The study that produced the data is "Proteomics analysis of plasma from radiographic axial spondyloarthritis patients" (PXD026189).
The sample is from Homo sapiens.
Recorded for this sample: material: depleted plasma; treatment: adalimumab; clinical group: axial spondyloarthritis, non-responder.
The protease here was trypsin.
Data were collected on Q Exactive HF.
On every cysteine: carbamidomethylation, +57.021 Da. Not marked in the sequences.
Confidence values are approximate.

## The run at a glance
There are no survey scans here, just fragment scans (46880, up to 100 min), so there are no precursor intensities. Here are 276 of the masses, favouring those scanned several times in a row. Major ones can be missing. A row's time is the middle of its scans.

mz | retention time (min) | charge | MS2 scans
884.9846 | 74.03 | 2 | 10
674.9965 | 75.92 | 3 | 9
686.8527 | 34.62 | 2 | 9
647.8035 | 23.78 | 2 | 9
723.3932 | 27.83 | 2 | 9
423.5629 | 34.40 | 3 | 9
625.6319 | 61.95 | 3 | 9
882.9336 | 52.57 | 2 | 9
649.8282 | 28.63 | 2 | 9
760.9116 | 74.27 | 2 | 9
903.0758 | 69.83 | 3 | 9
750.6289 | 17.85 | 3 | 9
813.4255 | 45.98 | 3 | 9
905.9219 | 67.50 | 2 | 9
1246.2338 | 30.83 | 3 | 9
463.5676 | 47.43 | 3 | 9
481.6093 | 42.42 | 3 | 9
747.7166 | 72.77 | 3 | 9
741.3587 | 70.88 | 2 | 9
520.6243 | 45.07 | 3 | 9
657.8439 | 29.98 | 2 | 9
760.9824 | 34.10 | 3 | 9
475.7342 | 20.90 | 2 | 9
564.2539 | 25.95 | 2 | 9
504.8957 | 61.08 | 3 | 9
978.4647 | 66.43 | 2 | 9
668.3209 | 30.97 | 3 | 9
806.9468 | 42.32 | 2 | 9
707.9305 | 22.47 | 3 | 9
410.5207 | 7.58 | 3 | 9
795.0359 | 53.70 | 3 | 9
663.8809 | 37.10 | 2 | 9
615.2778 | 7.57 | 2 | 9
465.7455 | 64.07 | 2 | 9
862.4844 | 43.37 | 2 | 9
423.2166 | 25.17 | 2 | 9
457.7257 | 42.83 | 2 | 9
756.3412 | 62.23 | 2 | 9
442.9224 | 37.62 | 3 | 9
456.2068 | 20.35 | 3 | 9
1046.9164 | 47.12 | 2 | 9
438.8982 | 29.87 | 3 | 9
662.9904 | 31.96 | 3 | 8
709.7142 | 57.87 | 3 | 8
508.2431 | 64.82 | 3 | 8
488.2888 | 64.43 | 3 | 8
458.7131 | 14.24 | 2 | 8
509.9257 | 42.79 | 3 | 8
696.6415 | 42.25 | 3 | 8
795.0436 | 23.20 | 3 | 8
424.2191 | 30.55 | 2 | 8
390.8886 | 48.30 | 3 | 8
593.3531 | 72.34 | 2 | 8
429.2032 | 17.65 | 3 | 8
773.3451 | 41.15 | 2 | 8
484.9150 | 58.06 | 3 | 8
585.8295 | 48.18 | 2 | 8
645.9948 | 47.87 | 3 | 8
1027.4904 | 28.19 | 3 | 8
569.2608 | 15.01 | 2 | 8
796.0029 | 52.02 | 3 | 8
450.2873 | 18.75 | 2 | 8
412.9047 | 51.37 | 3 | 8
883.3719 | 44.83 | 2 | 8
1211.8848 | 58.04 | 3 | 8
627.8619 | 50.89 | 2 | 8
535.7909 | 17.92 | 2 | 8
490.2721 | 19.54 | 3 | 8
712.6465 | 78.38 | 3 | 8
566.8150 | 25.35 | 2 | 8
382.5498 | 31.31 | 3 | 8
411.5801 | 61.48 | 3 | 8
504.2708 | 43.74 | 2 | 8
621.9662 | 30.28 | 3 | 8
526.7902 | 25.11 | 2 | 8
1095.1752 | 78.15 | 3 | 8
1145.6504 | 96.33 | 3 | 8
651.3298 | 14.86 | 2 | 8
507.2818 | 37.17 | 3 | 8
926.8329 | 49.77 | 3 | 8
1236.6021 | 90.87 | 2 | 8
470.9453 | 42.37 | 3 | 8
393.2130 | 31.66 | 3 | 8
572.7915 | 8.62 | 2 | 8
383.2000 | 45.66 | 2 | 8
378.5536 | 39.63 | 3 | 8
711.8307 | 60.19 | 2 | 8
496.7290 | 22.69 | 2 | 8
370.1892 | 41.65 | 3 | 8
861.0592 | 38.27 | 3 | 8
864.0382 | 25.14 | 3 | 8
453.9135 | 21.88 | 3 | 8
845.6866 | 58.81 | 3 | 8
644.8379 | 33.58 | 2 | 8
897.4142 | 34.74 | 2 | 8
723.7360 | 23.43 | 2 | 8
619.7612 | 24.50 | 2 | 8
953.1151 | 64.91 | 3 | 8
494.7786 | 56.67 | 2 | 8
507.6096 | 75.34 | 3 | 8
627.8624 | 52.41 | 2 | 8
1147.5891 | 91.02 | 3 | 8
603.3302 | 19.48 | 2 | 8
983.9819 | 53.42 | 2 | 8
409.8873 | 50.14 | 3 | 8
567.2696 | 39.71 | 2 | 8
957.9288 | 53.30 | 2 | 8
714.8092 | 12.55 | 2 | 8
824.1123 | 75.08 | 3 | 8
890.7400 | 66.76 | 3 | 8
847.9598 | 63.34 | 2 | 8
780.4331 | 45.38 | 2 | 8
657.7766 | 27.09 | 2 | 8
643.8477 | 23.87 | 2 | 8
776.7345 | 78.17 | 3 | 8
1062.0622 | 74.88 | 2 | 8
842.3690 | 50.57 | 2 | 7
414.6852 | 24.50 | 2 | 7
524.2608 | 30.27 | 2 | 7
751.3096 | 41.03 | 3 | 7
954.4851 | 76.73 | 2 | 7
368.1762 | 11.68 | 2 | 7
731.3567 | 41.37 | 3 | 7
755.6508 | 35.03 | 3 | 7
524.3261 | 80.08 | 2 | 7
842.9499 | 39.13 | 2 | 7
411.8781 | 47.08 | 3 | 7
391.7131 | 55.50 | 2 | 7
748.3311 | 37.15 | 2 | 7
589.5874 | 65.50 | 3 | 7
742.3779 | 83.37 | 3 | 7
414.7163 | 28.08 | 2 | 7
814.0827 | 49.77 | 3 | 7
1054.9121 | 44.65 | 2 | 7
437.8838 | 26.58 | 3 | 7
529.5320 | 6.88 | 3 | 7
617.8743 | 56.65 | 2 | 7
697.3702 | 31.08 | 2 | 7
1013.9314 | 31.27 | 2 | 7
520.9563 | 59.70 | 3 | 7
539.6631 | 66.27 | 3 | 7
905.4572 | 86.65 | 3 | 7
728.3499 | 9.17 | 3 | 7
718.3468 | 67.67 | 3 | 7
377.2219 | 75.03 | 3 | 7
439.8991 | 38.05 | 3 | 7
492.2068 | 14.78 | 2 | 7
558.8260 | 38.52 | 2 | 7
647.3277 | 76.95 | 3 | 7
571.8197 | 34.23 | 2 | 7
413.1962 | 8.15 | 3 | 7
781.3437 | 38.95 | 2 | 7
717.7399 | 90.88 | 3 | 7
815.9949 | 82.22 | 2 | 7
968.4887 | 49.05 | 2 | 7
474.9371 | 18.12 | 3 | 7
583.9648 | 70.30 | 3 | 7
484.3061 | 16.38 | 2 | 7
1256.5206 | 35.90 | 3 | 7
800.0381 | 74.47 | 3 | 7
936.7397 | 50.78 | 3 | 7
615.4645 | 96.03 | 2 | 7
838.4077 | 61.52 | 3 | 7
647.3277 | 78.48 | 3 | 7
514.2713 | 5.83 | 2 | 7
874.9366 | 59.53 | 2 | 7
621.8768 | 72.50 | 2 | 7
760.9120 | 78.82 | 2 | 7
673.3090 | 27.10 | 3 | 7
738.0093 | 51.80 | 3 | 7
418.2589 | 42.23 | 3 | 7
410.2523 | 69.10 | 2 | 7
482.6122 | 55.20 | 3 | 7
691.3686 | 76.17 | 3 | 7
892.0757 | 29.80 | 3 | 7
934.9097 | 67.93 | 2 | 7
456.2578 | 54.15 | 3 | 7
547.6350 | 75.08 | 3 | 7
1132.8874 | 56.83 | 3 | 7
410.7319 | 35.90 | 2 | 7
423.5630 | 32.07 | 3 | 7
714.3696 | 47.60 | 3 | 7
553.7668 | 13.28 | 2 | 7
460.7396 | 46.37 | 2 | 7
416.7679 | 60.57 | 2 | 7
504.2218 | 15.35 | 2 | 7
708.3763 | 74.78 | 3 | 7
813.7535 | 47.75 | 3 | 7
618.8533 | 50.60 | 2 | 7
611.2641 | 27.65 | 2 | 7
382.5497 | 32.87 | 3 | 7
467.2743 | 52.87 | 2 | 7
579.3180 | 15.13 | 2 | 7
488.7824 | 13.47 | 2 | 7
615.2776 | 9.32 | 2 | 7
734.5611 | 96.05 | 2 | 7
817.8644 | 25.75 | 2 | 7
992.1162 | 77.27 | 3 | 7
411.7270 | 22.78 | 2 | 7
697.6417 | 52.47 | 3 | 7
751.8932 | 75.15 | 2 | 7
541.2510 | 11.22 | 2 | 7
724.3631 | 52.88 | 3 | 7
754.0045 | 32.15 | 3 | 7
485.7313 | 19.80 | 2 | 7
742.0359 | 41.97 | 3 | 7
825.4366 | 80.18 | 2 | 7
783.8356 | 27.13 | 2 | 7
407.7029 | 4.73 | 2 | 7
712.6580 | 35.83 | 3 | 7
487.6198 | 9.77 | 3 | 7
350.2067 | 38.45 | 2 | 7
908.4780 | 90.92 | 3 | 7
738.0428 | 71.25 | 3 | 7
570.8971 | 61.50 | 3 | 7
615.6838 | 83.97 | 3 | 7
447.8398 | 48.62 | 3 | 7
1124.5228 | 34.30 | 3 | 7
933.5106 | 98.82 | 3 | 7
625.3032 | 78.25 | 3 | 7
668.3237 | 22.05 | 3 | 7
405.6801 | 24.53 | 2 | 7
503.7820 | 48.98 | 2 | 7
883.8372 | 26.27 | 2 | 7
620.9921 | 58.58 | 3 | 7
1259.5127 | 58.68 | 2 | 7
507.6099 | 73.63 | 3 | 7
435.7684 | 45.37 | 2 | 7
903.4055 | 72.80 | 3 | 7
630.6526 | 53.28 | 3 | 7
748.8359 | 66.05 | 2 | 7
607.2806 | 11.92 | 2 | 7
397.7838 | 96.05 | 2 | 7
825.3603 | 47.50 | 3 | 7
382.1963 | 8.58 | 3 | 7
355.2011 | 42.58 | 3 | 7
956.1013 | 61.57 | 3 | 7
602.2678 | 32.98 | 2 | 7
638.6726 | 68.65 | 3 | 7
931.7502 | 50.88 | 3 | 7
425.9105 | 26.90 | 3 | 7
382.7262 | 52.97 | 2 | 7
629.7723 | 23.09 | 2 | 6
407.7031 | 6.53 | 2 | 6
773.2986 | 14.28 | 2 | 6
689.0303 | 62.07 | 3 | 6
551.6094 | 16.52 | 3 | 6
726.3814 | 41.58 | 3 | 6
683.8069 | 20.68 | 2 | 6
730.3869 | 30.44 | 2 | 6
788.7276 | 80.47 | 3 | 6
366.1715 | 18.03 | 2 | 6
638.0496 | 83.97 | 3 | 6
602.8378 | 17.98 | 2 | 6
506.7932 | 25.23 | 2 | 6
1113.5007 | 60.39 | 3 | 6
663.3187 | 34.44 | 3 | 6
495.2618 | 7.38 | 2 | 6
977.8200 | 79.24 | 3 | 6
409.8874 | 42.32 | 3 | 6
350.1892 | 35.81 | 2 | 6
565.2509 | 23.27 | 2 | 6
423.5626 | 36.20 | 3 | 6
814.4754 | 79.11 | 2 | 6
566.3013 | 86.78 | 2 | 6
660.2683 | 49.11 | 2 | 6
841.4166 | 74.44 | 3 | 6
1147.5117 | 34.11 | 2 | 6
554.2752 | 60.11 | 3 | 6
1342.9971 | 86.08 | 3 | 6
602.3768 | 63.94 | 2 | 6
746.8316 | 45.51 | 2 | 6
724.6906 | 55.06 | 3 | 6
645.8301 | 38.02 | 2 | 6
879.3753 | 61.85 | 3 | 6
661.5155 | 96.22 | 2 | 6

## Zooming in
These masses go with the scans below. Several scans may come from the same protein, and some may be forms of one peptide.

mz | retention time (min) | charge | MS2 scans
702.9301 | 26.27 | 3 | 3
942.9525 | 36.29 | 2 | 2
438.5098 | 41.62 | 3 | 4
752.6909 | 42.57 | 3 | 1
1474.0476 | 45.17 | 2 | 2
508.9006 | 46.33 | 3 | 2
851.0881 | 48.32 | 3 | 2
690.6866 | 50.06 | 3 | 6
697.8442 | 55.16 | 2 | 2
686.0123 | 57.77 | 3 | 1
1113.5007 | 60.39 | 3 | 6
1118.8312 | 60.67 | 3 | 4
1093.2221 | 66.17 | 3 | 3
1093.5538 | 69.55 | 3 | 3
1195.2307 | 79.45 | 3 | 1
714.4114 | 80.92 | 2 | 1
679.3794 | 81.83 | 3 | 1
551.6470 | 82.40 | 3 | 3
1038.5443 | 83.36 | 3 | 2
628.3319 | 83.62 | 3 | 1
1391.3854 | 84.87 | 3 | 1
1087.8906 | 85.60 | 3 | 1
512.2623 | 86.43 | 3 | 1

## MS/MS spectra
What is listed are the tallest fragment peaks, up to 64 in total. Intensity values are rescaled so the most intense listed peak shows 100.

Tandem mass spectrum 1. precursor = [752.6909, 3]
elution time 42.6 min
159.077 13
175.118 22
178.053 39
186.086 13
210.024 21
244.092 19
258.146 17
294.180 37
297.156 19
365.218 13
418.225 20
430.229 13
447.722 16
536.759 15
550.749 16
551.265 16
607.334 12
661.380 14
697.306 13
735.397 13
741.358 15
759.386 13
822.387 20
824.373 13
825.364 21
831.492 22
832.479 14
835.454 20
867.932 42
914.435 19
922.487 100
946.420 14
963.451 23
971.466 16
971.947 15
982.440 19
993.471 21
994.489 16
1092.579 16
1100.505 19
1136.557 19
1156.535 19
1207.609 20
Best match: GEKN(deam)FRTEHYEEQIEAFK
Confidence: 0.65
Other possibilities: GEKNFR(cit)TEHYEEQIEAFK [0.25]
Localization is not certain.
Ion assignments (best match): a2 = 159.077 | y2 = 294.180 | b3-H2O = 297.156 | y3 = 365.218 | b9²⁺ = 550.749 | y5 = 607.334 | y6 = 735.397 | b13²⁺ = 825.364 | b15²⁺ = 946.420 | b8 = 963.451 | y15²⁺ = 971.466 | y8 = 993.471 | b9 = 1100.505 | y9 = 1156.535

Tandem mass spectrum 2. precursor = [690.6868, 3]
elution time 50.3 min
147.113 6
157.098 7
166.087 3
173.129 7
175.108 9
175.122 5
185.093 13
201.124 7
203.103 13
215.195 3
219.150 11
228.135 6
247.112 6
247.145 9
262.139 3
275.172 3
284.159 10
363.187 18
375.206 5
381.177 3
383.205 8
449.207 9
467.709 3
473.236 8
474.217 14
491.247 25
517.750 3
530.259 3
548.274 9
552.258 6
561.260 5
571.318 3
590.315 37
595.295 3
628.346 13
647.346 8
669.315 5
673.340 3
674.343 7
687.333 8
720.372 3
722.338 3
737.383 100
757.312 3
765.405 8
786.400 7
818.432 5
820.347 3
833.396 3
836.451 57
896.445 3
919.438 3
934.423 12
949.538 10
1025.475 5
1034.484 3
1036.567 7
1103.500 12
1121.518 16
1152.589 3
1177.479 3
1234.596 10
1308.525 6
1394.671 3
Best match: TTVM(ox)VKNEDSLVFVQTDK
Confidence: 0.99
Ion assignments: y1 = 147.113 | TV-CO internal = 173.129 | a2 = 175.108 | b2-H2O = 185.093 | TV internal = 201.124 | b2 = 203.103 | VF-CO internal = 219.150 | VQ internal = 228.135 | VM(ox) internal = 247.112 | VF internal = 247.145 | y2 = 262.139 | b3-H2O = 284.159 | y3 = 363.187 | M(ox)VK internal = 375.206 | b4 = 449.207 | y4-H2O = 473.236 | y4-NH3 = 474.217 | y4 = 491.247 | b9²⁺ = 517.750 | b5-H2O = 530.259 | b5 = 548.274 | b10-H2O²⁺ = 552.258 | b10²⁺ = 561.260 | y5 = 590.315 | y6 = 737.383 | y7-H2O = 818.432 | y7 = 836.451 | b16-NH3²⁺ = 896.445 | y8 = 949.538 | b9 = 1034.484 | y9 = 1036.567 | b10-H2O = 1103.500 | b10 = 1121.518 | b11 = 1234.596 | y12 = 1394.671

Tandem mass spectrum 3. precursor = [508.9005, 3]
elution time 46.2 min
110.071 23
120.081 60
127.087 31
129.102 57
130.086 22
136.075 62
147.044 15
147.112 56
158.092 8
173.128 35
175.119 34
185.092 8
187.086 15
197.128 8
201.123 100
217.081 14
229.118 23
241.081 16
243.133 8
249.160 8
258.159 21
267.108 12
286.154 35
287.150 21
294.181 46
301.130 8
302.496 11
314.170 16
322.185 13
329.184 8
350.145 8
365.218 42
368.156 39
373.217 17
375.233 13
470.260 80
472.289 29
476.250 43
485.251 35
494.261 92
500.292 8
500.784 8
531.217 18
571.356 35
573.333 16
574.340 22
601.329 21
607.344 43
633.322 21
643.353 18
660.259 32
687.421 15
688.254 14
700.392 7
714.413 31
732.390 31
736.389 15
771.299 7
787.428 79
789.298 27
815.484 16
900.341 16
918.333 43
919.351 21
Best match: TEHYEEQ(deam)IEAFK
Confidence: 0.99
Ion assignments: imm H = 110.071 | imm F = 120.081 | y1-H2O = 129.102 | y1-NH3 = 130.086 | imm Y = 136.075 | y1 = 147.112 | y2 = 294.181 | IEA internal = 314.170 | b3-H2O = 350.145 | y3 = 365.218 | b3 = 368.156 | y4-H2O = 476.250 | y4 = 494.261 | b4 = 531.217 | y5 = 607.344 | b5 = 660.259 | y6 = 736.389 | b6-H2O = 771.299 | b6 = 789.298 | b7-H2O = 900.341 | b7 = 918.333

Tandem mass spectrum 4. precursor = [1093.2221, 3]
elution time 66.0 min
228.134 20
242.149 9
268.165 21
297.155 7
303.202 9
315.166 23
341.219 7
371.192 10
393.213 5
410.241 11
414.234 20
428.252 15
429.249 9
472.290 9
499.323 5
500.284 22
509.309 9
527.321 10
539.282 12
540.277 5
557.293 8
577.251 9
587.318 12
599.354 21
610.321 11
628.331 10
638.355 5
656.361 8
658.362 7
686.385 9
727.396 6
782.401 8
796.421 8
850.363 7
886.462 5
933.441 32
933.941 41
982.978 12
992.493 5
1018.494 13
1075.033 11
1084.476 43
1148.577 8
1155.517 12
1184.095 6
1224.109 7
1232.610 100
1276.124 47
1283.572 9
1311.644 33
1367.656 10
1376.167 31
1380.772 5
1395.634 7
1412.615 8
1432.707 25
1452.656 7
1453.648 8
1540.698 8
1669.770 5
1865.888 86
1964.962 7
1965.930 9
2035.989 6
Best match: VSVQLEASPAFLAVPVEKEQAPHCICANGR
Confidence: 0.99
Ion assignments: VQ internal = 228.134 | QL internal = 242.149 | b3-H2O = 268.165 | QAP internal = 297.155 | SVQ internal = 315.166 | VQL internal = 341.219 | QLE internal = 371.192 | b4 = 414.234 | SVQL internal = 428.252 | PAFL internal = 429.249 | a5 = 499.323 | PAFLA internal = 500.284 | b5-H2O = 509.309 | b5 = 527.321 | y5 = 577.251 | PAFLAV internal = 599.354 | b6-H2O = 638.355 | b6 = 656.361 | b7 = 727.396 | b8-H2O = 796.421 | y7 = 850.363 | y16²⁺ = 933.441 | y16²⁺ isotope = 933.941 | y17²⁺ = 982.978 | y18²⁺ = 1018.494 | y19²⁺ = 1075.033 | y9 = 1084.476 | y20²⁺ = 1148.577 | y10 = 1155.517 | y21²⁺ = 1184.095 | y22-NH3²⁺ = 1224.109 | y22²⁺ = 1232.610 | y23²⁺ = 1276.124 | y11 = 1283.572 | y24²⁺ = 1311.644 | y25-NH3²⁺ = 1367.656 | y25²⁺ = 1376.167 | y12 = 1412.615 | y26²⁺ = 1432.707 | y13 = 1540.698 | y14 = 1669.770 | y16 = 1865.888 | y17 = 1964.962 | y18 = 2035.989

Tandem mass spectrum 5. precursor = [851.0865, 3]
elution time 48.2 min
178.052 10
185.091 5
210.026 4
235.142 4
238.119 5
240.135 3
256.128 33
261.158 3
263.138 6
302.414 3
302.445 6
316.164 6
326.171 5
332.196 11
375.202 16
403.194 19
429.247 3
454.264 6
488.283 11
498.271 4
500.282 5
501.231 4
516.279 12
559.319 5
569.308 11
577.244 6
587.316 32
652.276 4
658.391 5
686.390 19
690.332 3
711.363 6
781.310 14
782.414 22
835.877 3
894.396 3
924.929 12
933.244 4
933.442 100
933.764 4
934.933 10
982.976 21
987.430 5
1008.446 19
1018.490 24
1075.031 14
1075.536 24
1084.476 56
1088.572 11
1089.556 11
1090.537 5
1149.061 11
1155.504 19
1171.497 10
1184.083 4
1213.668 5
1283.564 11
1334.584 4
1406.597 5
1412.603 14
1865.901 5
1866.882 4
Relative to scan 4, the neutral mass is about 726.41 Da lighter. Recurring here: that scan's y10, y11, y12, y16²⁺, y17²⁺, y18²⁺, y19²⁺ and y21²⁺.
Best match: SPAFLAVPVEKEQAPHCICANGR
Confidence: 0.99
Ion assignments: b2 = 185.091 | b3-H2O = 238.119 | b3 = 256.128 | FL internal = 261.158 | PAF internal = 316.164 | PVE internal = 326.171 | AFL internal = 332.196 | a4 = 375.202 | b4 = 403.194 | PAFL internal = 429.247 | PVEK internal = 454.264 | a5 = 488.283 | b5-H2O = 498.271 | PAFLA internal = 500.282 | b5 = 516.279 | a6 = 559.319 | b6-H2O = 569.308 | y5 = 577.244 | b6 = 587.316 | a7 = 658.391 | b7 = 686.390 | y6 = 690.332 | PVEKEQ internal = 711.363 | y16-NH3²⁺ = 924.929 | y16²⁺ = 933.442 | y17²⁺ = 982.976 | y8 = 987.430 | y18²⁺ = 1018.490 | y19²⁺ = 1075.031 | y19²⁺ isotope = 1075.536 | y9 = 1084.476 | y10 = 1155.504 | y21²⁺ = 1184.083 | y11 = 1283.564 | y12 = 1412.603

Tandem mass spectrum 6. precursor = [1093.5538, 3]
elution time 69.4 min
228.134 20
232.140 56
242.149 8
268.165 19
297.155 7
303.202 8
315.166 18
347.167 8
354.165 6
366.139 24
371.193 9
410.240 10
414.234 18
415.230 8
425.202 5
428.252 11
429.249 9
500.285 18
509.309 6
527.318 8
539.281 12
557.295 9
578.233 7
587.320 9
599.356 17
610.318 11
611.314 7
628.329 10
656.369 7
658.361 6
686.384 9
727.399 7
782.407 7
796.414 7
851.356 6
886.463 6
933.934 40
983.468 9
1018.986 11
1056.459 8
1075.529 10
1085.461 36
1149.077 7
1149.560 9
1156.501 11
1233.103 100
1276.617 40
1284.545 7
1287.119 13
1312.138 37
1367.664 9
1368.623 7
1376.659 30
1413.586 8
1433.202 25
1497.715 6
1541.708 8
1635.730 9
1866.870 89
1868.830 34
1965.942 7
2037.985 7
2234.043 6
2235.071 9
Relative to scan 4, the neutral mass is about 1.00 Da heavier. Shared peaks include that scan's b4, b5, b6 and b7. Moved by the same mass: that scan's y5 to 578.233, y7 to 851.356, y9 to 1085.461, y10 to 1156.501, y11 to 1284.545.
Best match: VSVQLEASPAFLAVPVEKEQAPHCICAN(deam)GR
Confidence: 0.99
Ion assignments: VQ internal = 228.134 | y2 = 232.140 | QL internal = 242.149 | b3-H2O = 268.165 | QAP internal = 297.155 | SVQ internal = 315.166 | y3 = 347.167 | QLE internal = 371.193 | b4 = 414.234 | SVQL internal = 428.252 | PAFL internal = 429.249 | PAFLA internal = 500.285 | b5-H2O = 509.309 | b5 = 527.318 | y5 = 578.233 | PAFLAV internal = 599.356 | b6 = 656.369 | b7 = 727.399 | b8-H2O = 796.414 | y7 = 851.356 | y16²⁺ = 933.934 | y17²⁺ = 983.468 | y18²⁺ = 1018.986 | y19²⁺ = 1075.529 | y9 = 1085.461 | y20²⁺ = 1149.077 | y10 = 1156.501 | y22²⁺ = 1233.103 | y23²⁺ = 1276.617 | y11 = 1284.545 | y24²⁺ = 1312.138 | y25-H2O²⁺ = 1367.664 | y25²⁺ = 1376.659 | y12 = 1413.586 | y26²⁺ = 1433.202 | y13 = 1541.708 | y16 = 1866.870 | y17 = 1965.942

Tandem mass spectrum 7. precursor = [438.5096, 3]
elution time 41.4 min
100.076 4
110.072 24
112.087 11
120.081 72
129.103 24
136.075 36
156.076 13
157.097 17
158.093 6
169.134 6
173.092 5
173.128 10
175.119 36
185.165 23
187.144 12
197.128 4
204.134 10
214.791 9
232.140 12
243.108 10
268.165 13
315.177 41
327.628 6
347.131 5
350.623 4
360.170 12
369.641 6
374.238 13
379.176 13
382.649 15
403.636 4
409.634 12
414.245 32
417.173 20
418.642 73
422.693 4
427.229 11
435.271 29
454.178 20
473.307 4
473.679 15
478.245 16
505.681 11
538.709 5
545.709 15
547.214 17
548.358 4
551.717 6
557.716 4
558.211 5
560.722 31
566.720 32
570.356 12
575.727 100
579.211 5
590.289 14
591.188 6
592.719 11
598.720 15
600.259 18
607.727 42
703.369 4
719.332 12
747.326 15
Best match: VGFYESDVM(ox)GR and a calcium ion in place of two protons (+37.947 Da), position not fixed by the fragments
Confidence: 0.90
Ion assignments: imm R-NH3 = 112.087 | imm F = 120.081 | a2 = 129.103 | imm Y = 136.075 | b2 = 157.097 | y1-NH3 = 158.093 | y1 = 175.119 | y2 = 232.140 | y3-CH4SO = 315.177 | y3 = 379.176 | y4-CH4SO = 414.245 | y8-CH4SO²⁺ = 473.679 | y4 = 478.245 | y8²⁺ = 505.681 | y9-CH4SO²⁺ = 547.214 | y10-CH4SO²⁺ = 575.727 | y9²⁺ = 579.211 | y10-H2O²⁺ = 598.720 | y10²⁺ = 607.727

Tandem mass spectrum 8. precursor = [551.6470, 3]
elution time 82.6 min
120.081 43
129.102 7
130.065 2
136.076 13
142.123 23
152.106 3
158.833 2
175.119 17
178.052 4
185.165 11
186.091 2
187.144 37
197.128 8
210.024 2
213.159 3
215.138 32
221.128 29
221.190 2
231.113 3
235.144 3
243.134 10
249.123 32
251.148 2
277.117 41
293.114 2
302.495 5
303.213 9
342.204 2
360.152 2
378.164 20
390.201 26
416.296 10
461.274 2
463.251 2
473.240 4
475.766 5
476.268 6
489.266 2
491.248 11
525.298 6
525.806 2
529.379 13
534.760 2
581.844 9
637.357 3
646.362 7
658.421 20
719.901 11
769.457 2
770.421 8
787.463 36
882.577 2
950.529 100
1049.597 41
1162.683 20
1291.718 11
Best match: ITFELVYEELLKR
Confidence: 0.99
Ion assignments: imm F = 120.081 | imm Y = 136.076 | y1 = 175.119 | LV-CO internal = 185.165 | a2 = 187.144 | b2-H2O = 197.128 | LV internal = 213.159 | b2 = 215.138 | TF-CO internal = 221.128 | TF-H2O internal = 231.113 | EL internal = 243.134 | TF internal = 249.123 | FE internal = 277.117 | YE internal = 293.114 | y2 = 303.213 | ELV internal = 342.204 | TFE-H2O internal = 360.152 | TFE internal = 378.164 | FEL internal = 390.201 | y3 = 416.296 | a4 = 463.251 | b4-H2O = 473.240 | y7²⁺ = 475.766 | FELV internal = 489.266 | b4 = 491.248 | y8²⁺ = 525.298 | y4 = 529.379 | y9²⁺ = 581.844 | y10-H2O²⁺ = 637.357 | y10²⁺ = 646.362 | y5 = 658.421 | y11²⁺ = 719.901 | y6-H2O = 769.457 | y12²⁺ = 770.421 | y6 = 787.463 | y7 = 950.529 | y8 = 1049.597 | y9 = 1162.683 | y10 = 1291.718

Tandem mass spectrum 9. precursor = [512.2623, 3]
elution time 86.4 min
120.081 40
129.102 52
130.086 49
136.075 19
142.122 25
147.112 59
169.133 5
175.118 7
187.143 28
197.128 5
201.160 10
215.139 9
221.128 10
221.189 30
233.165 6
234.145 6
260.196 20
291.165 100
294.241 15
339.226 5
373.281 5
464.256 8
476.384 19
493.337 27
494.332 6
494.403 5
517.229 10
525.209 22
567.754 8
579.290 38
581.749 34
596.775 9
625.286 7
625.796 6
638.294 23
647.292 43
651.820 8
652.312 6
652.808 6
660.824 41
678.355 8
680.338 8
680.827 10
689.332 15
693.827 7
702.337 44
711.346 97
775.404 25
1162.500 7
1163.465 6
Best match: ITFELVYEELLK plus a calcium ion in place of two protons (+37.947 Da), site not determined
Confidence: 0.40
Ion assignments: imm F = 120.081 | y1-H2O = 129.102 | y1-NH3 = 130.086 | imm Y = 136.075 | y1 = 147.112 | y3²⁺ = 187.143 | b2-H2O = 197.128 | b2 = 215.139 | y2 = 260.196 | y3 = 373.281 | y10-H2O²⁺ = 651.820 | y10-NH3²⁺ = 652.312 | y10-NH3²⁺ isotope = 652.808 | y10²⁺ = 660.824 | y11-H2O²⁺ = 702.337 | y11²⁺ = 711.346 | b9 = 1162.500

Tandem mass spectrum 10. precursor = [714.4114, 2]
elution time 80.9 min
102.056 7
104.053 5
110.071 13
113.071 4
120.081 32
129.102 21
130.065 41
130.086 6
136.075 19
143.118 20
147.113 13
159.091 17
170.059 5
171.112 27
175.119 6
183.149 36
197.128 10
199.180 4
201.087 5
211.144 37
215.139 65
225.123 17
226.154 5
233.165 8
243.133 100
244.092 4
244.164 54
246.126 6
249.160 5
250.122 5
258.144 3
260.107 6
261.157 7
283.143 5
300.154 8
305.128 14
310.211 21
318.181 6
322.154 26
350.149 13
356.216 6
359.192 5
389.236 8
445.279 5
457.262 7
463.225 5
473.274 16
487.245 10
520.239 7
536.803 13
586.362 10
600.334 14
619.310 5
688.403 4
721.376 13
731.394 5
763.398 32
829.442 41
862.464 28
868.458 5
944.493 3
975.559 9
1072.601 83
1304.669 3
Best match: ELIPLVYIQDPK
Confidence: 0.99
Ion assignments: a1 = 102.056 | y1-H2O = 129.102 | y1-NH3 = 130.086 | imm Y = 136.075 | y1 = 147.113 | IP-CO internal = 183.149 | IP internal = 211.144 | a2 = 215.139 | b2-H2O = 225.123 | y2-H2O = 226.154 | b2 = 243.133 | QD internal = 244.092 | y2 = 244.164 | PLV internal = 310.211 | b3 = 356.216 | y3 = 359.192 | PLVY internal = 473.274 | y4 = 487.245 | YIQD internal = 520.239 | y9²⁺ = 536.803 | PLVYI internal = 586.362 | y5 = 600.334 | y6 = 763.398 | y7 = 862.464 | y8 = 975.559 | y9 = 1072.601

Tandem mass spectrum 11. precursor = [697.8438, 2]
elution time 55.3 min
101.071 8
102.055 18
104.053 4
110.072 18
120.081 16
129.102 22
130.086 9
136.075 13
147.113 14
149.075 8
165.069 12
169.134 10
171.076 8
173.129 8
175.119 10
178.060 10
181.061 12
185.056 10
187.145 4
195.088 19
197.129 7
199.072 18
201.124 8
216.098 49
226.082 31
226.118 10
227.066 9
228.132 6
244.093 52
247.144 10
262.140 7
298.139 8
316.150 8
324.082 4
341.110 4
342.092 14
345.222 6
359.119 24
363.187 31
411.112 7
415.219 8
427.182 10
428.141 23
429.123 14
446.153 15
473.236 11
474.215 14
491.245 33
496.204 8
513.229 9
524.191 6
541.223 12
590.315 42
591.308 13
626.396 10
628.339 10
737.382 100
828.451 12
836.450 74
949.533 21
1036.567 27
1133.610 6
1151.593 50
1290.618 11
Relative to scan 2, the neutral mass is about 675.37 Da lighter. Recurring here: that scan's y2, y3, y4, y5, y6, y7, y8 and y9. Shifted by that mass: that scan's b9 to 359.119 (b3 here), b10 to 446.153 (b4 here).
Best match: NEDSLVFVQTDK
Confidence: 0.99
Ion assignments: imm Q = 101.071 | imm E = 102.055 | imm F = 120.081 | y1-H2O = 129.102 | y1-NH3 = 130.086 | y1 = 147.113 | SL-CO internal = 173.129 | SL internal = 201.124 | a2 = 216.098 | b2-H2O = 226.082 | b2-NH3 = 227.066 | b2 = 244.093 | VF internal = 247.144 | y2 = 262.140 | DSL-H2O internal = 298.139 | DSL internal = 316.150 | b3-H2O = 341.110 | b3-NH3 = 342.092 | b3 = 359.119 | y3 = 363.187 | DSLV internal = 415.219 | b4-H2O = 428.141 | b4-NH3 = 429.123 | b4 = 446.153 | y4-H2O = 473.236 | y4-NH3 = 474.215 | y4 = 491.245 | b5-H2O = 541.223 | y5 = 590.315 | y6 = 737.382 | y7 = 836.450 | y8 = 949.533 | y9 = 1036.567 | y10 = 1151.593

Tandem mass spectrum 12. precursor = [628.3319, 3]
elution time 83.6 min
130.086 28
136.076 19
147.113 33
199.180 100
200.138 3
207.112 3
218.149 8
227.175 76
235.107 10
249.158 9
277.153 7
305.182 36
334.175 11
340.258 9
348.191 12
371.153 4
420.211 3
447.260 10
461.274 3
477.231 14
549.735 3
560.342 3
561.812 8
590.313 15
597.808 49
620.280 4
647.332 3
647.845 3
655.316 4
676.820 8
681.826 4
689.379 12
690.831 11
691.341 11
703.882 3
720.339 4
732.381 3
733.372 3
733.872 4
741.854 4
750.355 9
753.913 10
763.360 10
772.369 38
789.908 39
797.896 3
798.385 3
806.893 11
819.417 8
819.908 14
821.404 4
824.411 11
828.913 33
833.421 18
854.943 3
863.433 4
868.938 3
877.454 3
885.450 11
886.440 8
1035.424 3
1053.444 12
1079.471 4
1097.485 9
Best match: LLIYAVLPTGDVIGDSAK and a calcium ion in place of two protons (+37.947 Da), position not fixed by the fragments
Confidence: 0.90
Ion assignments: y1-NH3 = 130.086 | imm Y = 136.076 | y1 = 147.113 | a2 = 199.180 | y2-H2O = 200.138 | YA-CO internal = 207.112 | y2 = 218.149 | b2 = 227.175 | YA internal = 235.107 | IY-CO internal = 249.158 | IY internal = 277.153 | y3 = 305.182 | YAV internal = 334.175 | b3 = 340.258 | IYA internal = 348.191 | y4 = 420.211 | IYAV internal = 447.260 | LIYA internal = 461.274 | y5 = 477.231 | y6 = 590.313 | y13²⁺ = 655.316 | y14-H2O²⁺ = 681.826 | y7 = 689.379 | y14²⁺ = 690.831 | y15-H2O²⁺ = 763.360 | y15²⁺ = 772.369 | y16-H2O²⁺ = 819.908 | y16²⁺ = 828.913 | y17²⁺ = 885.450 | y11-H2O = 1079.471 | y11 = 1097.485

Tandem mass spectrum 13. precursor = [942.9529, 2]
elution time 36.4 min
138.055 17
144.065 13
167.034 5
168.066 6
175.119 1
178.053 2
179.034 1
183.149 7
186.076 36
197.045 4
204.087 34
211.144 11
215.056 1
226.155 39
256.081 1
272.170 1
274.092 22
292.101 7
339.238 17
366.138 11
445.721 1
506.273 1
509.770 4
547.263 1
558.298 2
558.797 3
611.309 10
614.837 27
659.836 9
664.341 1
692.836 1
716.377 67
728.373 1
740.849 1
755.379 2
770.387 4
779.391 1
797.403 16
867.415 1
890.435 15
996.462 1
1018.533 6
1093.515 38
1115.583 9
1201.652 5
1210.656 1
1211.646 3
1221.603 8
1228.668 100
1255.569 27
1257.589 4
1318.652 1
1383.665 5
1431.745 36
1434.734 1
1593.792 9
Best match: IPKPEASFSPR, carrying O-linked sugar of composition HexNAc1Hex1NeuAc1 (+656.228 Da) at an undetermined site
Confidence: 0.90
Ion assignments: HexNAc fragment = 138.055 | HexNAc fragment = 144.065 | HexNAc-2H2O = 168.066 | y1 = 175.119 | a2 = 183.149 | HexNAc-H2O = 186.076 | HexNAc = 204.087 | b2 = 211.144 | PK internal = 226.155 | y2 = 272.170 | NeuAc-H2O = 274.092 | NeuAc = 292.101 | b3 = 339.238 | HexHexNAc = 366.138 | y8²⁺ = 445.721 | y4 = 506.273 | y9²⁺ = 509.770 | y10²⁺ = 558.298 | Y0²⁺ = 614.837 | y6 = 664.341 | Y1²⁺ = 716.377 | y8 = 890.435 | y9 = 1018.533 | y10 = 1115.583 | Y0 = 1228.668 | Y1 = 1431.745

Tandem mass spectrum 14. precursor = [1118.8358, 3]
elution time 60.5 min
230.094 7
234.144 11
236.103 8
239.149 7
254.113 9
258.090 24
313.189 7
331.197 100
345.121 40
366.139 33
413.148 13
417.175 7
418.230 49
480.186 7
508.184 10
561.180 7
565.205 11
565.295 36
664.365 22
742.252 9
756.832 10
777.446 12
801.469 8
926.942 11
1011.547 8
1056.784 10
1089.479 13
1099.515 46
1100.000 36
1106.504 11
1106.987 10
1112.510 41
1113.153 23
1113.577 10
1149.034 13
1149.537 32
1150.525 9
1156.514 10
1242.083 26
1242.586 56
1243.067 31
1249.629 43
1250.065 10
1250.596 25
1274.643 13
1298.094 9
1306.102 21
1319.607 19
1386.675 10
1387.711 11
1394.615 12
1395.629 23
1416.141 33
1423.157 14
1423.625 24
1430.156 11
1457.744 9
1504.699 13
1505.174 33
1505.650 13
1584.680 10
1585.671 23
Best match: SPCYGYQW(ox)VSEEHEEAHHTAYLVFSPSK
Confidence: 0.40
Ion assignments: y2 = 234.144 | y3-H2O = 313.189 | y3 = 331.197 | b3 = 345.121 | y4 = 418.230 | a4 = 480.186 | b4 = 508.184 | b5 = 565.205 | y5 = 565.295 | y6 = 664.365 | y7 = 777.446 | y16²⁺ = 926.942 | y9 = 1011.547 | y19²⁺ = 1099.515 | p-NH3³⁺ = 1113.153 | y20²⁺ = 1149.034 | y20²⁺ isotope = 1149.537 | y11 = 1249.629 | y21²⁺ = 1250.065 | y23²⁺ = 1395.629 | y13 = 1457.744 | y26²⁺ = 1585.671

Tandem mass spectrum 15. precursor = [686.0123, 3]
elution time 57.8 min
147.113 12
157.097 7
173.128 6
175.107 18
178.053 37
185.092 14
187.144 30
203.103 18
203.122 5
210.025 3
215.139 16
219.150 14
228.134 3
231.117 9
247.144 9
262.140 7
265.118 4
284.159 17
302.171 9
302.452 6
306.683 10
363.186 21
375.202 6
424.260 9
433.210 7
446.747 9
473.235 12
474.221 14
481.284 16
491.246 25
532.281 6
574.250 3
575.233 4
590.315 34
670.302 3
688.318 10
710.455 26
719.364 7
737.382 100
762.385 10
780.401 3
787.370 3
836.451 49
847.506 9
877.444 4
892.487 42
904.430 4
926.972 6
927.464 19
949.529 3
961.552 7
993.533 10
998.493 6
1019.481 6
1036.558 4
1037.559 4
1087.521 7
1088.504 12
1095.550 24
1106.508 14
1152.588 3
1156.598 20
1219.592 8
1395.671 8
Best match: TTVMVKN(deam)EDSLVFVQTDK isolated at M+1
Confidence: 0.90
Ion assignments: y1 = 147.113 | a2 = 175.107 | b2-H2O = 185.092 | b2 = 203.103 | VM-CO internal = 203.122 | VF-CO internal = 219.150 | VQ internal = 228.134 | VM internal = 231.117 | VF internal = 247.144 | y2 = 262.140 | b3-H2O = 284.159 | b3 = 302.171 | y3 = 363.186 | FVQ internal = 375.202 | b4 = 433.210 | y4-H2O = 473.235 | y4-NH3 = 474.221 | y4 = 491.246 | b5 = 532.281 | y5 = 590.315 | y6-H2O = 719.364 | y6 = 737.382 | y13²⁺ = 762.385 | y7 = 836.451 | y15²⁺ = 877.444 | y16²⁺ = 926.972 | y8 = 949.529 | b9 = 1019.481 | y9 = 1036.558 | y9 isotope = 1037.559 | b10-H2O = 1088.504 | b10 = 1106.508 | b11 = 1219.592 | y12 = 1395.671

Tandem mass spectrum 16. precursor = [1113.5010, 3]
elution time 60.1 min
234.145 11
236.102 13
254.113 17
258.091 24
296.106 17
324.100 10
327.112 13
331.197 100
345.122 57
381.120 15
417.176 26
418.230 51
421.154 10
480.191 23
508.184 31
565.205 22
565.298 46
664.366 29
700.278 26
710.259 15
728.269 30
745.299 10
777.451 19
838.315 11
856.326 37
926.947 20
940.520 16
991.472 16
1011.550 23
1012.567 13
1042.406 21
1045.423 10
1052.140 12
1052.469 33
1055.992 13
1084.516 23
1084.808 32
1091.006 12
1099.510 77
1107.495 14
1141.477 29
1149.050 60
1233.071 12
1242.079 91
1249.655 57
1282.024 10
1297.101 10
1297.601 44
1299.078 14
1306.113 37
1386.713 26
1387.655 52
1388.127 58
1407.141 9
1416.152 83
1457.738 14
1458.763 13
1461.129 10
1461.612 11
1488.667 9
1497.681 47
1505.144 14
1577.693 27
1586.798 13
Best match: SPCYGYQWVSEEHEEAHHTAYLVFSPSK
Confidence: 0.99
Ion assignments: y2 = 234.145 | PC internal = 258.091 | CY-CO internal = 296.106 | CY internal = 324.100 | b3-H2O = 327.112 | y3 = 331.197 | b3 = 345.122 | CYG internal = 381.120 | y4 = 418.230 | PCY internal = 421.154 | a4 = 480.191 | b4 = 508.184 | b5 = 565.205 | y5 = 565.298 | y6 = 664.366 | a6 = 700.278 | b6-H2O = 710.259 | b6 = 728.269 | y7 = 777.451 | b7-H2O = 838.315 | b7 = 856.326 | y16²⁺ = 926.947 | y8 = 940.520 | y17²⁺ = 991.472 | y9 = 1011.550 | b8 = 1042.406 | b17²⁺ = 1045.423 | y26³⁺ = 1052.140 | y26³⁺ isotope = 1052.469 | y18²⁺ = 1055.992 | y19-NH3²⁺ = 1091.006 | y19²⁺ = 1099.510 | p-H2O³⁺ = 1107.495 | b9 = 1141.477 | y20²⁺ = 1149.050 | y21-H2O²⁺ = 1233.071 | y21²⁺ = 1242.079 | y11 = 1249.655 | y22-H2O²⁺ = 1297.101 | y22-NH3²⁺ = 1297.601 | y22²⁺ = 1306.113 | y12 = 1386.713 | y23²⁺ = 1387.655 | y24-H2O²⁺ = 1407.141 | y24²⁺ = 1416.152 | y13 = 1457.738 | b24²⁺ = 1461.129 | y25-H2O²⁺ = 1488.667 | y25²⁺ = 1497.681 | y26²⁺ = 1577.693 | y14 = 1586.798

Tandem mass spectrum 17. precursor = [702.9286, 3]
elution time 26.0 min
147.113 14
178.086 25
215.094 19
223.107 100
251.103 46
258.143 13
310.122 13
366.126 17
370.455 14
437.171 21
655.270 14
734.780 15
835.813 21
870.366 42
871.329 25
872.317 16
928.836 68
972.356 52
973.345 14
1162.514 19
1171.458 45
Best match: YSDASDCHGEDSQ(deam)AFCEK
Confidence: 0.60
Ion assignments: y1 = 147.113 | a2 = 223.107 | b2 = 251.103 | y2-H2O = 258.143 | b3 = 366.126 | b4 = 437.171 | y12²⁺ = 734.780 | y14²⁺ = 835.813 | y7 = 870.366 | y15²⁺ = 871.329 | y16²⁺ = 928.836 | y17²⁺ = 972.356 | y10 = 1171.458

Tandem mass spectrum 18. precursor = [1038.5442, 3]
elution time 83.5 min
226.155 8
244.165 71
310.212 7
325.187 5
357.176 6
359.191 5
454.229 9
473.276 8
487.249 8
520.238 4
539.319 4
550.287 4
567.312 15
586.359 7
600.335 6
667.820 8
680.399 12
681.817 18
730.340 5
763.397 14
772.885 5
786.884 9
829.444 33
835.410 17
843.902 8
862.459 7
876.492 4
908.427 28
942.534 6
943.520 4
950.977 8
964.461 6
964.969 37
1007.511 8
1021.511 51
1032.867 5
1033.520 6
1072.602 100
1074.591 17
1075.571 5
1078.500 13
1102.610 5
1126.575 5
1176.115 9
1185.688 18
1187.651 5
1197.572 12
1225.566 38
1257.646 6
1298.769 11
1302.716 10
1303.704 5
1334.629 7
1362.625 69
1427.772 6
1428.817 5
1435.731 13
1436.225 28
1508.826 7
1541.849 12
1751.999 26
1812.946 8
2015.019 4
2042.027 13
Relative to scan 10, this peptide measures about 1685.80 Da heavier. The peaks in common include that scan's y2, y3, y4, y5, y6, y7 and y9. Shifted by that mass: scan 10's b3 to 2042.027 (b17 here).
Best match: FRVVSMDENFHPLNELIPLVYIQDPK
Confidence: 0.99
Ion assignments: y2-H2O = 226.155 | y2 = 244.165 | PLV internal = 310.212 | PLN internal = 325.187 | LNE internal = 357.176 | y3 = 359.191 | PLNE internal = 454.229 | PLVY internal = 473.276 | y4 = 487.249 | YIQD internal = 520.238 | PLNEL internal = 567.312 | PLVYI internal = 586.359 | y5 = 600.335 | PLNELI internal = 680.399 | b11²⁺ = 681.817 | b12²⁺ = 730.340 | y6 = 763.397 | b13²⁺ = 786.884 | b7 = 835.410 | b14²⁺ = 843.902 | y7 = 862.459 | y15²⁺ = 876.492 | b15²⁺ = 908.427 | b8 = 964.461 | b16²⁺ = 964.969 | b17²⁺ = 1021.511 | p-NH3³⁺ = 1032.867 | y9 = 1072.602 | b9 = 1078.500 | b19²⁺ = 1126.575 | b20²⁺ = 1176.115 | y10 = 1185.688 | a10 = 1197.572 | b10 = 1225.566 | b21²⁺ = 1257.646 | y11 = 1298.769 | a11 = 1334.629 | b11 = 1362.625 | b24²⁺ = 1435.731 | b24²⁺ isotope = 1436.225 | y13 = 1541.849 | y15 = 1751.999 | b17 = 2042.027

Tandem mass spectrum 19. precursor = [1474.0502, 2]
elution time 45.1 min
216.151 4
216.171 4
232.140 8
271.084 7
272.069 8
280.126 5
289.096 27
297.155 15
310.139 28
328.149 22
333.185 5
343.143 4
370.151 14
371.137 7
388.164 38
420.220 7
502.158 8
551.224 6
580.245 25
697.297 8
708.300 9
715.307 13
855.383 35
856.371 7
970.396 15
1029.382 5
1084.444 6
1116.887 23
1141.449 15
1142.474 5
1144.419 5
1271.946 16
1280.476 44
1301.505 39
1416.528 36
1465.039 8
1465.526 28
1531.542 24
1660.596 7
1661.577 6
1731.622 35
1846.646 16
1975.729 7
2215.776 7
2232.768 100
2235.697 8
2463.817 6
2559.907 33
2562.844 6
Best match: QCVPTEPCEDAEDDCGNDFQCSTGR
Confidence: 0.99
Ion assignments: y2 = 232.140 | b2-H2O = 271.084 | b2-NH3 = 272.069 | b2 = 289.096 | PTE-H2O internal = 310.139 | PTE internal = 328.149 | y3 = 333.185 | b3-H2O = 370.151 | b3-NH3 = 371.137 | b3 = 388.164 | y4 = 420.220 | PCED internal = 502.158 | y5 = 580.245 | b6-H2O = 697.297 | y6 = 708.300 | b6 = 715.307 | y7 = 855.383 | y8 = 970.396 | y9 = 1084.444 | y19²⁺ = 1116.887 | y10 = 1141.449 | y22-NH3²⁺ = 1271.946 | y22²⁺ = 1280.476 | y11 = 1301.505 | b12 = 1416.528 | p-H2O²⁺ = 1465.039 | p-NH3²⁺ = 1465.526 | b13 = 1531.542 | y14 = 1660.596 | y15 = 1731.622 | y16 = 1846.646 | y17 = 1975.729 | y19-NH3 = 2215.776 | y19 = 2232.768 | y22 = 2559.907

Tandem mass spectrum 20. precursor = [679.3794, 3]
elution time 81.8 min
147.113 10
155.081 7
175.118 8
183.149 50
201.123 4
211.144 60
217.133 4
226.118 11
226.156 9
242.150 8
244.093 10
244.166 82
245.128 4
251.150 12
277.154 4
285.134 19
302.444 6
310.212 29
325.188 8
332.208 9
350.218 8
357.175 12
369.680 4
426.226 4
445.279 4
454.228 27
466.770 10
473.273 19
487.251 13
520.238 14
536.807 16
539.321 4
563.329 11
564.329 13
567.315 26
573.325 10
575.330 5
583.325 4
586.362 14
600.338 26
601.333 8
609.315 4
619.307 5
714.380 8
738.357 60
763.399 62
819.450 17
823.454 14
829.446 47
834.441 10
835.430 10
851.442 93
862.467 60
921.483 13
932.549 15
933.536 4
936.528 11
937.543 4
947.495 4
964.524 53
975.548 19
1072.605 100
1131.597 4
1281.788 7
Relative to scan 10, this peptide measures about 608.31 Da heavier. Shared peaks include scan 10's y2, y4, y5, y6, y7, y8, y9 and y9²⁺. Shifted by that mass: that scan's b2 to 851.442 (b7 here), b3 to 964.524 (b8 here).
Best match: FHPLNELIPLVYIQDPK
Confidence: 0.99
Ion assignments: y1 = 147.113 | PL-CO internal = 183.149 | PL internal = 211.144 | y2-H2O = 226.156 | IQ internal = 242.150 | NE internal = 244.093 | y2 = 244.166 | YI internal = 277.154 | b2 = 285.134 | PLV internal = 310.212 | PLN internal = 325.188 | LNE internal = 357.175 | b6²⁺ = 369.680 | b7²⁺ = 426.226 | PLNE internal = 454.228 | PLVY internal = 473.273 | y4 = 487.251 | YIQD internal = 520.238 | y9²⁺ = 536.807 | PLNEL internal = 567.315 | PLVYI internal = 586.362 | y5 = 600.338 | b5 = 609.315 | b6 = 738.357 | y6 = 763.399 | b7 = 851.442 | y7 = 862.467 | a8 = 936.528 | b8-NH3 = 947.495 | b8 = 964.524 | y8 = 975.548 | y9 = 1072.605

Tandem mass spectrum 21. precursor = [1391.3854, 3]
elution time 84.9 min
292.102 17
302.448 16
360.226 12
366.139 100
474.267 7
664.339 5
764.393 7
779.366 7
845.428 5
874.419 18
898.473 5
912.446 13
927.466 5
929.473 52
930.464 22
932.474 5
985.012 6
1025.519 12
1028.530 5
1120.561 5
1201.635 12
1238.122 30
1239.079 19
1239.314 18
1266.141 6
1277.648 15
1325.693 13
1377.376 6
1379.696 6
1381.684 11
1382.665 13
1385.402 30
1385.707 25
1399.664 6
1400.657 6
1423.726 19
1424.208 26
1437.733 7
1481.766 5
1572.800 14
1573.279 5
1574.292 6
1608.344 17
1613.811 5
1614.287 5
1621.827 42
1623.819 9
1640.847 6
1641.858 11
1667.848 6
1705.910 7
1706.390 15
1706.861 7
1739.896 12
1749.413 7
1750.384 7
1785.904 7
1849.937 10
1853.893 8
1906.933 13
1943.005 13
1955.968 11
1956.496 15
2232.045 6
Best match: ILDDLSPRDQFNLIVFSTEATQWRPSLVPASAENVNK isolated at M+1
Confidence: 0.60
Other possibilities: ILDDLSPRDQFNLIVFSTEATQ(deam)WRPSLVPASAENVNK [0.15]
Ion assignments (best match): y3 = 360.226 | y4 = 474.267 | b13²⁺ = 764.393 | y16²⁺ = 898.473 | y9-NH3 = 912.446 | y9 = 929.473 | b9 = 1025.519 | y10 = 1028.530 | y23²⁺ = 1266.141 | y13 = 1325.693 | p-NH3³⁺ = 1385.402 | b24²⁺ = 1423.726 | b28²⁺ = 1621.827 | b14-NH3 = 1623.819 | b14 = 1640.847 | b14 isotope = 1641.858 | b30²⁺ = 1705.910 | b31²⁺ = 1749.413 | y34-NH3²⁺ = 1906.933 | b35²⁺ = 1955.968

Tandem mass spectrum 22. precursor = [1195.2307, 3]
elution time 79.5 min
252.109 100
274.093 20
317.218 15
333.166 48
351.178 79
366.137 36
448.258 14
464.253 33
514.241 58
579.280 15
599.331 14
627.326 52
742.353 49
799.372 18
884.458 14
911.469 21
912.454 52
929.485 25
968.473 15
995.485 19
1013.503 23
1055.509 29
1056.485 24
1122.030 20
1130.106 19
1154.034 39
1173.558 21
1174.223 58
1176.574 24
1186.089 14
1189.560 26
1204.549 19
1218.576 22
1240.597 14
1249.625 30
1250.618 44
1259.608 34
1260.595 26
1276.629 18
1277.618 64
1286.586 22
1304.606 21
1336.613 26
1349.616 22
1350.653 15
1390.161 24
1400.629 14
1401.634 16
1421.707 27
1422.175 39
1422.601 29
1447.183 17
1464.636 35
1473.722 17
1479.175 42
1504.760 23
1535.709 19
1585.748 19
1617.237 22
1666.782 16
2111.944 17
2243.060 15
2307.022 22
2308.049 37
Best match: HNVYIN(deam)GITYTPVSSTNEKDMYSFLEDM(ox)GLK
Confidence: 0.99
Ion assignments: b2 = 252.109 | y3 = 317.218 | b3-H2O = 333.166 | b3 = 351.178 | y4 = 464.253 | b4 = 514.241 | y5 = 579.280 | a5 = 599.331 | b5 = 627.326 | b6 = 742.353 | b7 = 799.372 | a8 = 884.458 | b8 = 912.454 | y8 = 968.473 | b9-H2O = 995.485 | b9 = 1013.503 | y9 = 1055.509 | y20-CH4SO²⁺ = 1122.030 | y20²⁺ = 1154.034 | b10 = 1176.574 | p-NH3³⁺ = 1189.560 | y21²⁺ = 1204.549 | y10 = 1218.576 | a11 = 1249.625 | a11 isotope = 1250.618 | b11-H2O = 1259.608 | b11-NH3 = 1260.595 | b11 = 1277.618 | y23-CH4SO²⁺ = 1304.606 | y23²⁺ = 1336.613 | y11 = 1349.616 | y26-CH4SO²⁺ = 1447.183 | y12 = 1464.636 | b13 = 1473.722 | y26²⁺ = 1479.175 | y27²⁺ = 1535.709 | y28²⁺ = 1617.237 | y29²⁺ = 1666.782 | y20-CH4SO = 2243.060 | y20 = 2307.022

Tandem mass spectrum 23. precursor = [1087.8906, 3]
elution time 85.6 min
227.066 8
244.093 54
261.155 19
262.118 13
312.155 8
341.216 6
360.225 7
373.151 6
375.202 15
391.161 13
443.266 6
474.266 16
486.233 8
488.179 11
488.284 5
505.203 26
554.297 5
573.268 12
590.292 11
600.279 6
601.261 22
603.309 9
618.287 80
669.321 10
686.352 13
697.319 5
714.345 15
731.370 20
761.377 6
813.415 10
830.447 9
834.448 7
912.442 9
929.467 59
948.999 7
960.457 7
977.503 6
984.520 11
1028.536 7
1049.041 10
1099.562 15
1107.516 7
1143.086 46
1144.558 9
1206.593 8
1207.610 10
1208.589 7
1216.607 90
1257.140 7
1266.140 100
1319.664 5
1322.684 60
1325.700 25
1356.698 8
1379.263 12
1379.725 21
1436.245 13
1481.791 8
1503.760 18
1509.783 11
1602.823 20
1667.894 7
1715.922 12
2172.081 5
Best match: DQFNLIVFSTEATQWRPSLVPASAENVNK
Confidence: 0.99
Ion assignments: b2-NH3 = 227.066 | b2 = 244.093 | y2 = 261.155 | FN internal = 262.118 | NLI internal = 341.216 | y3 = 360.225 | b3-H2O = 373.151 | FNL internal = 375.202 | b3 = 391.161 | y4 = 474.266 | b4-NH3 = 488.179 | FNLI internal = 488.284 | b4 = 505.203 | a5 = 590.292 | b5-H2O = 600.279 | b5-NH3 = 601.261 | y5 = 603.309 | b5 = 618.287 | b6-NH3 = 714.345 | b6 = 731.370 | y7 = 761.377 | b7-NH3 = 813.415 | b7 = 830.447 | y15²⁺ = 834.448 | y9-NH3 = 912.442 | y9 = 929.467 | y17²⁺ = 948.999 | b16-NH3²⁺ = 960.457 | b8 = 977.503 | y18²⁺ = 984.520 | y10 = 1028.536 | y19²⁺ = 1049.041 | y20²⁺ = 1099.562 | y21²⁺ = 1143.086 | y22-H2O²⁺ = 1207.610 | y22²⁺ = 1216.607 | y23-H2O²⁺ = 1257.140 | y23²⁺ = 1266.140 | y24²⁺ = 1322.684 | y13 = 1325.700 | y26²⁺ = 1436.245 | y14 = 1481.791 | y27²⁺ = 1509.783 | y15 = 1667.894

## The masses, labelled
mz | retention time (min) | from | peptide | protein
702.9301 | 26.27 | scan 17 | YSDASDCHGEDSQ(deam)AFCEK (uncertain) | A2M, if the peptide is right
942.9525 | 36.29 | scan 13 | IPKPEASFSPR plus O-linked sugar of composition HexNAc1Hex1NeuAc1 (+656.228 Da), site not determined | ITIH4
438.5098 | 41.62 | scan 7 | VGFYESDVM(ox)GR plus a calcium ion in place of two protons (+37.947 Da), site not determined | A2M
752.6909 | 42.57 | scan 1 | GEKN(deam)FRTEHYEEQIEAFK (site uncertain) | C9
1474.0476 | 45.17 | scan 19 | QCVPTEPCEDAEDDCGNDFQCSTGR | C9
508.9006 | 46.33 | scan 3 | TEHYEEQ(deam)IEAFK | C9
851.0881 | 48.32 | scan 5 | SPAFLAVPVEKEQAPHCICANGR | A2M
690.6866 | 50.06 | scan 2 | TTVM(ox)VKNEDSLVFVQTDK | A2M
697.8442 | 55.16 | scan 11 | NEDSLVFVQTDK | A2M
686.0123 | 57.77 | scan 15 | TTVMVKN(deam)EDSLVFVQTDK isolated at M+1 | A2M
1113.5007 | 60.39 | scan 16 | SPCYGYQWVSEEHEEAHHTAYLVFSPSK | A2M
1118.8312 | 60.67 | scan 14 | SPCYGYQW(ox)VSEEHEEAHHTAYLVFSPSK (only a guess) | A2M, if the peptide is right
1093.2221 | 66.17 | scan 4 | VSVQLEASPAFLAVPVEKEQAPHCICANGR | A2M
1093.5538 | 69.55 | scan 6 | VSVQLEASPAFLAVPVEKEQAPHCICAN(deam)GR | A2M
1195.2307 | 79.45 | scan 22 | HNVYIN(deam)GITYTPVSSTNEKDMYSFLEDM(ox)GLK | A2M
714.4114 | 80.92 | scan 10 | ELIPLVYIQDPK | A2M
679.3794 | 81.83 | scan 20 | FHPLNELIPLVYIQDPK | A2M
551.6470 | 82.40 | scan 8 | ITFELVYEELLKR | ITIH4
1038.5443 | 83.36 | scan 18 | FRVVSMDENFHPLNELIPLVYIQDPK | A2M
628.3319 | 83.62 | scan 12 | LLIYAVLPTGDVIGDSAK plus a calcium ion in place of two protons (+37.947 Da), site not determined | A2M
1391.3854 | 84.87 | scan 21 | ILDDLSPRDQFNLIVFSTEATQWRPSLVPASAENVNK isolated at M+1 (uncertain) | ITIH4, if the peptide is right
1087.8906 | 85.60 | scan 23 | DQFNLIVFSTEATQWRPSLVPASAENVNK | ITIH4
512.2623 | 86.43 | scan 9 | ITFELVYEELLK with a calcium ion in place of two protons (+37.947 Da) (unlocalised) (only a guess) | ITIH4, if the peptide is right

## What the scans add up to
- Scans 1, 3 and 19: 3 peptides of Complement component C9 (C9, P02748). These scans cover residues 87-111 and 208-225 of its 559 residues.
- Scans 2, 4, 5, 6, 7, 10, 11, 12, 15, 16, 18, 20 and 22: 11 peptides of Alpha-2-macroglobulin (A2M, P01023). These scans cover residues 118-135, 146-171, 429-456, 540-557, 646-676, 705-715 and 824-853 of its 1474 residues. Scans 14 and 17 may belong here too.
- Scans 8, 13 and 23: 3 peptides of Inter-alpha-trypsin inhibitor heavy chain H4 (ITIH4, Q14624). These scans cover residues 140-152, 308-336 and 634-644 of its 930 residues. Scans 9 and 21 may belong here too.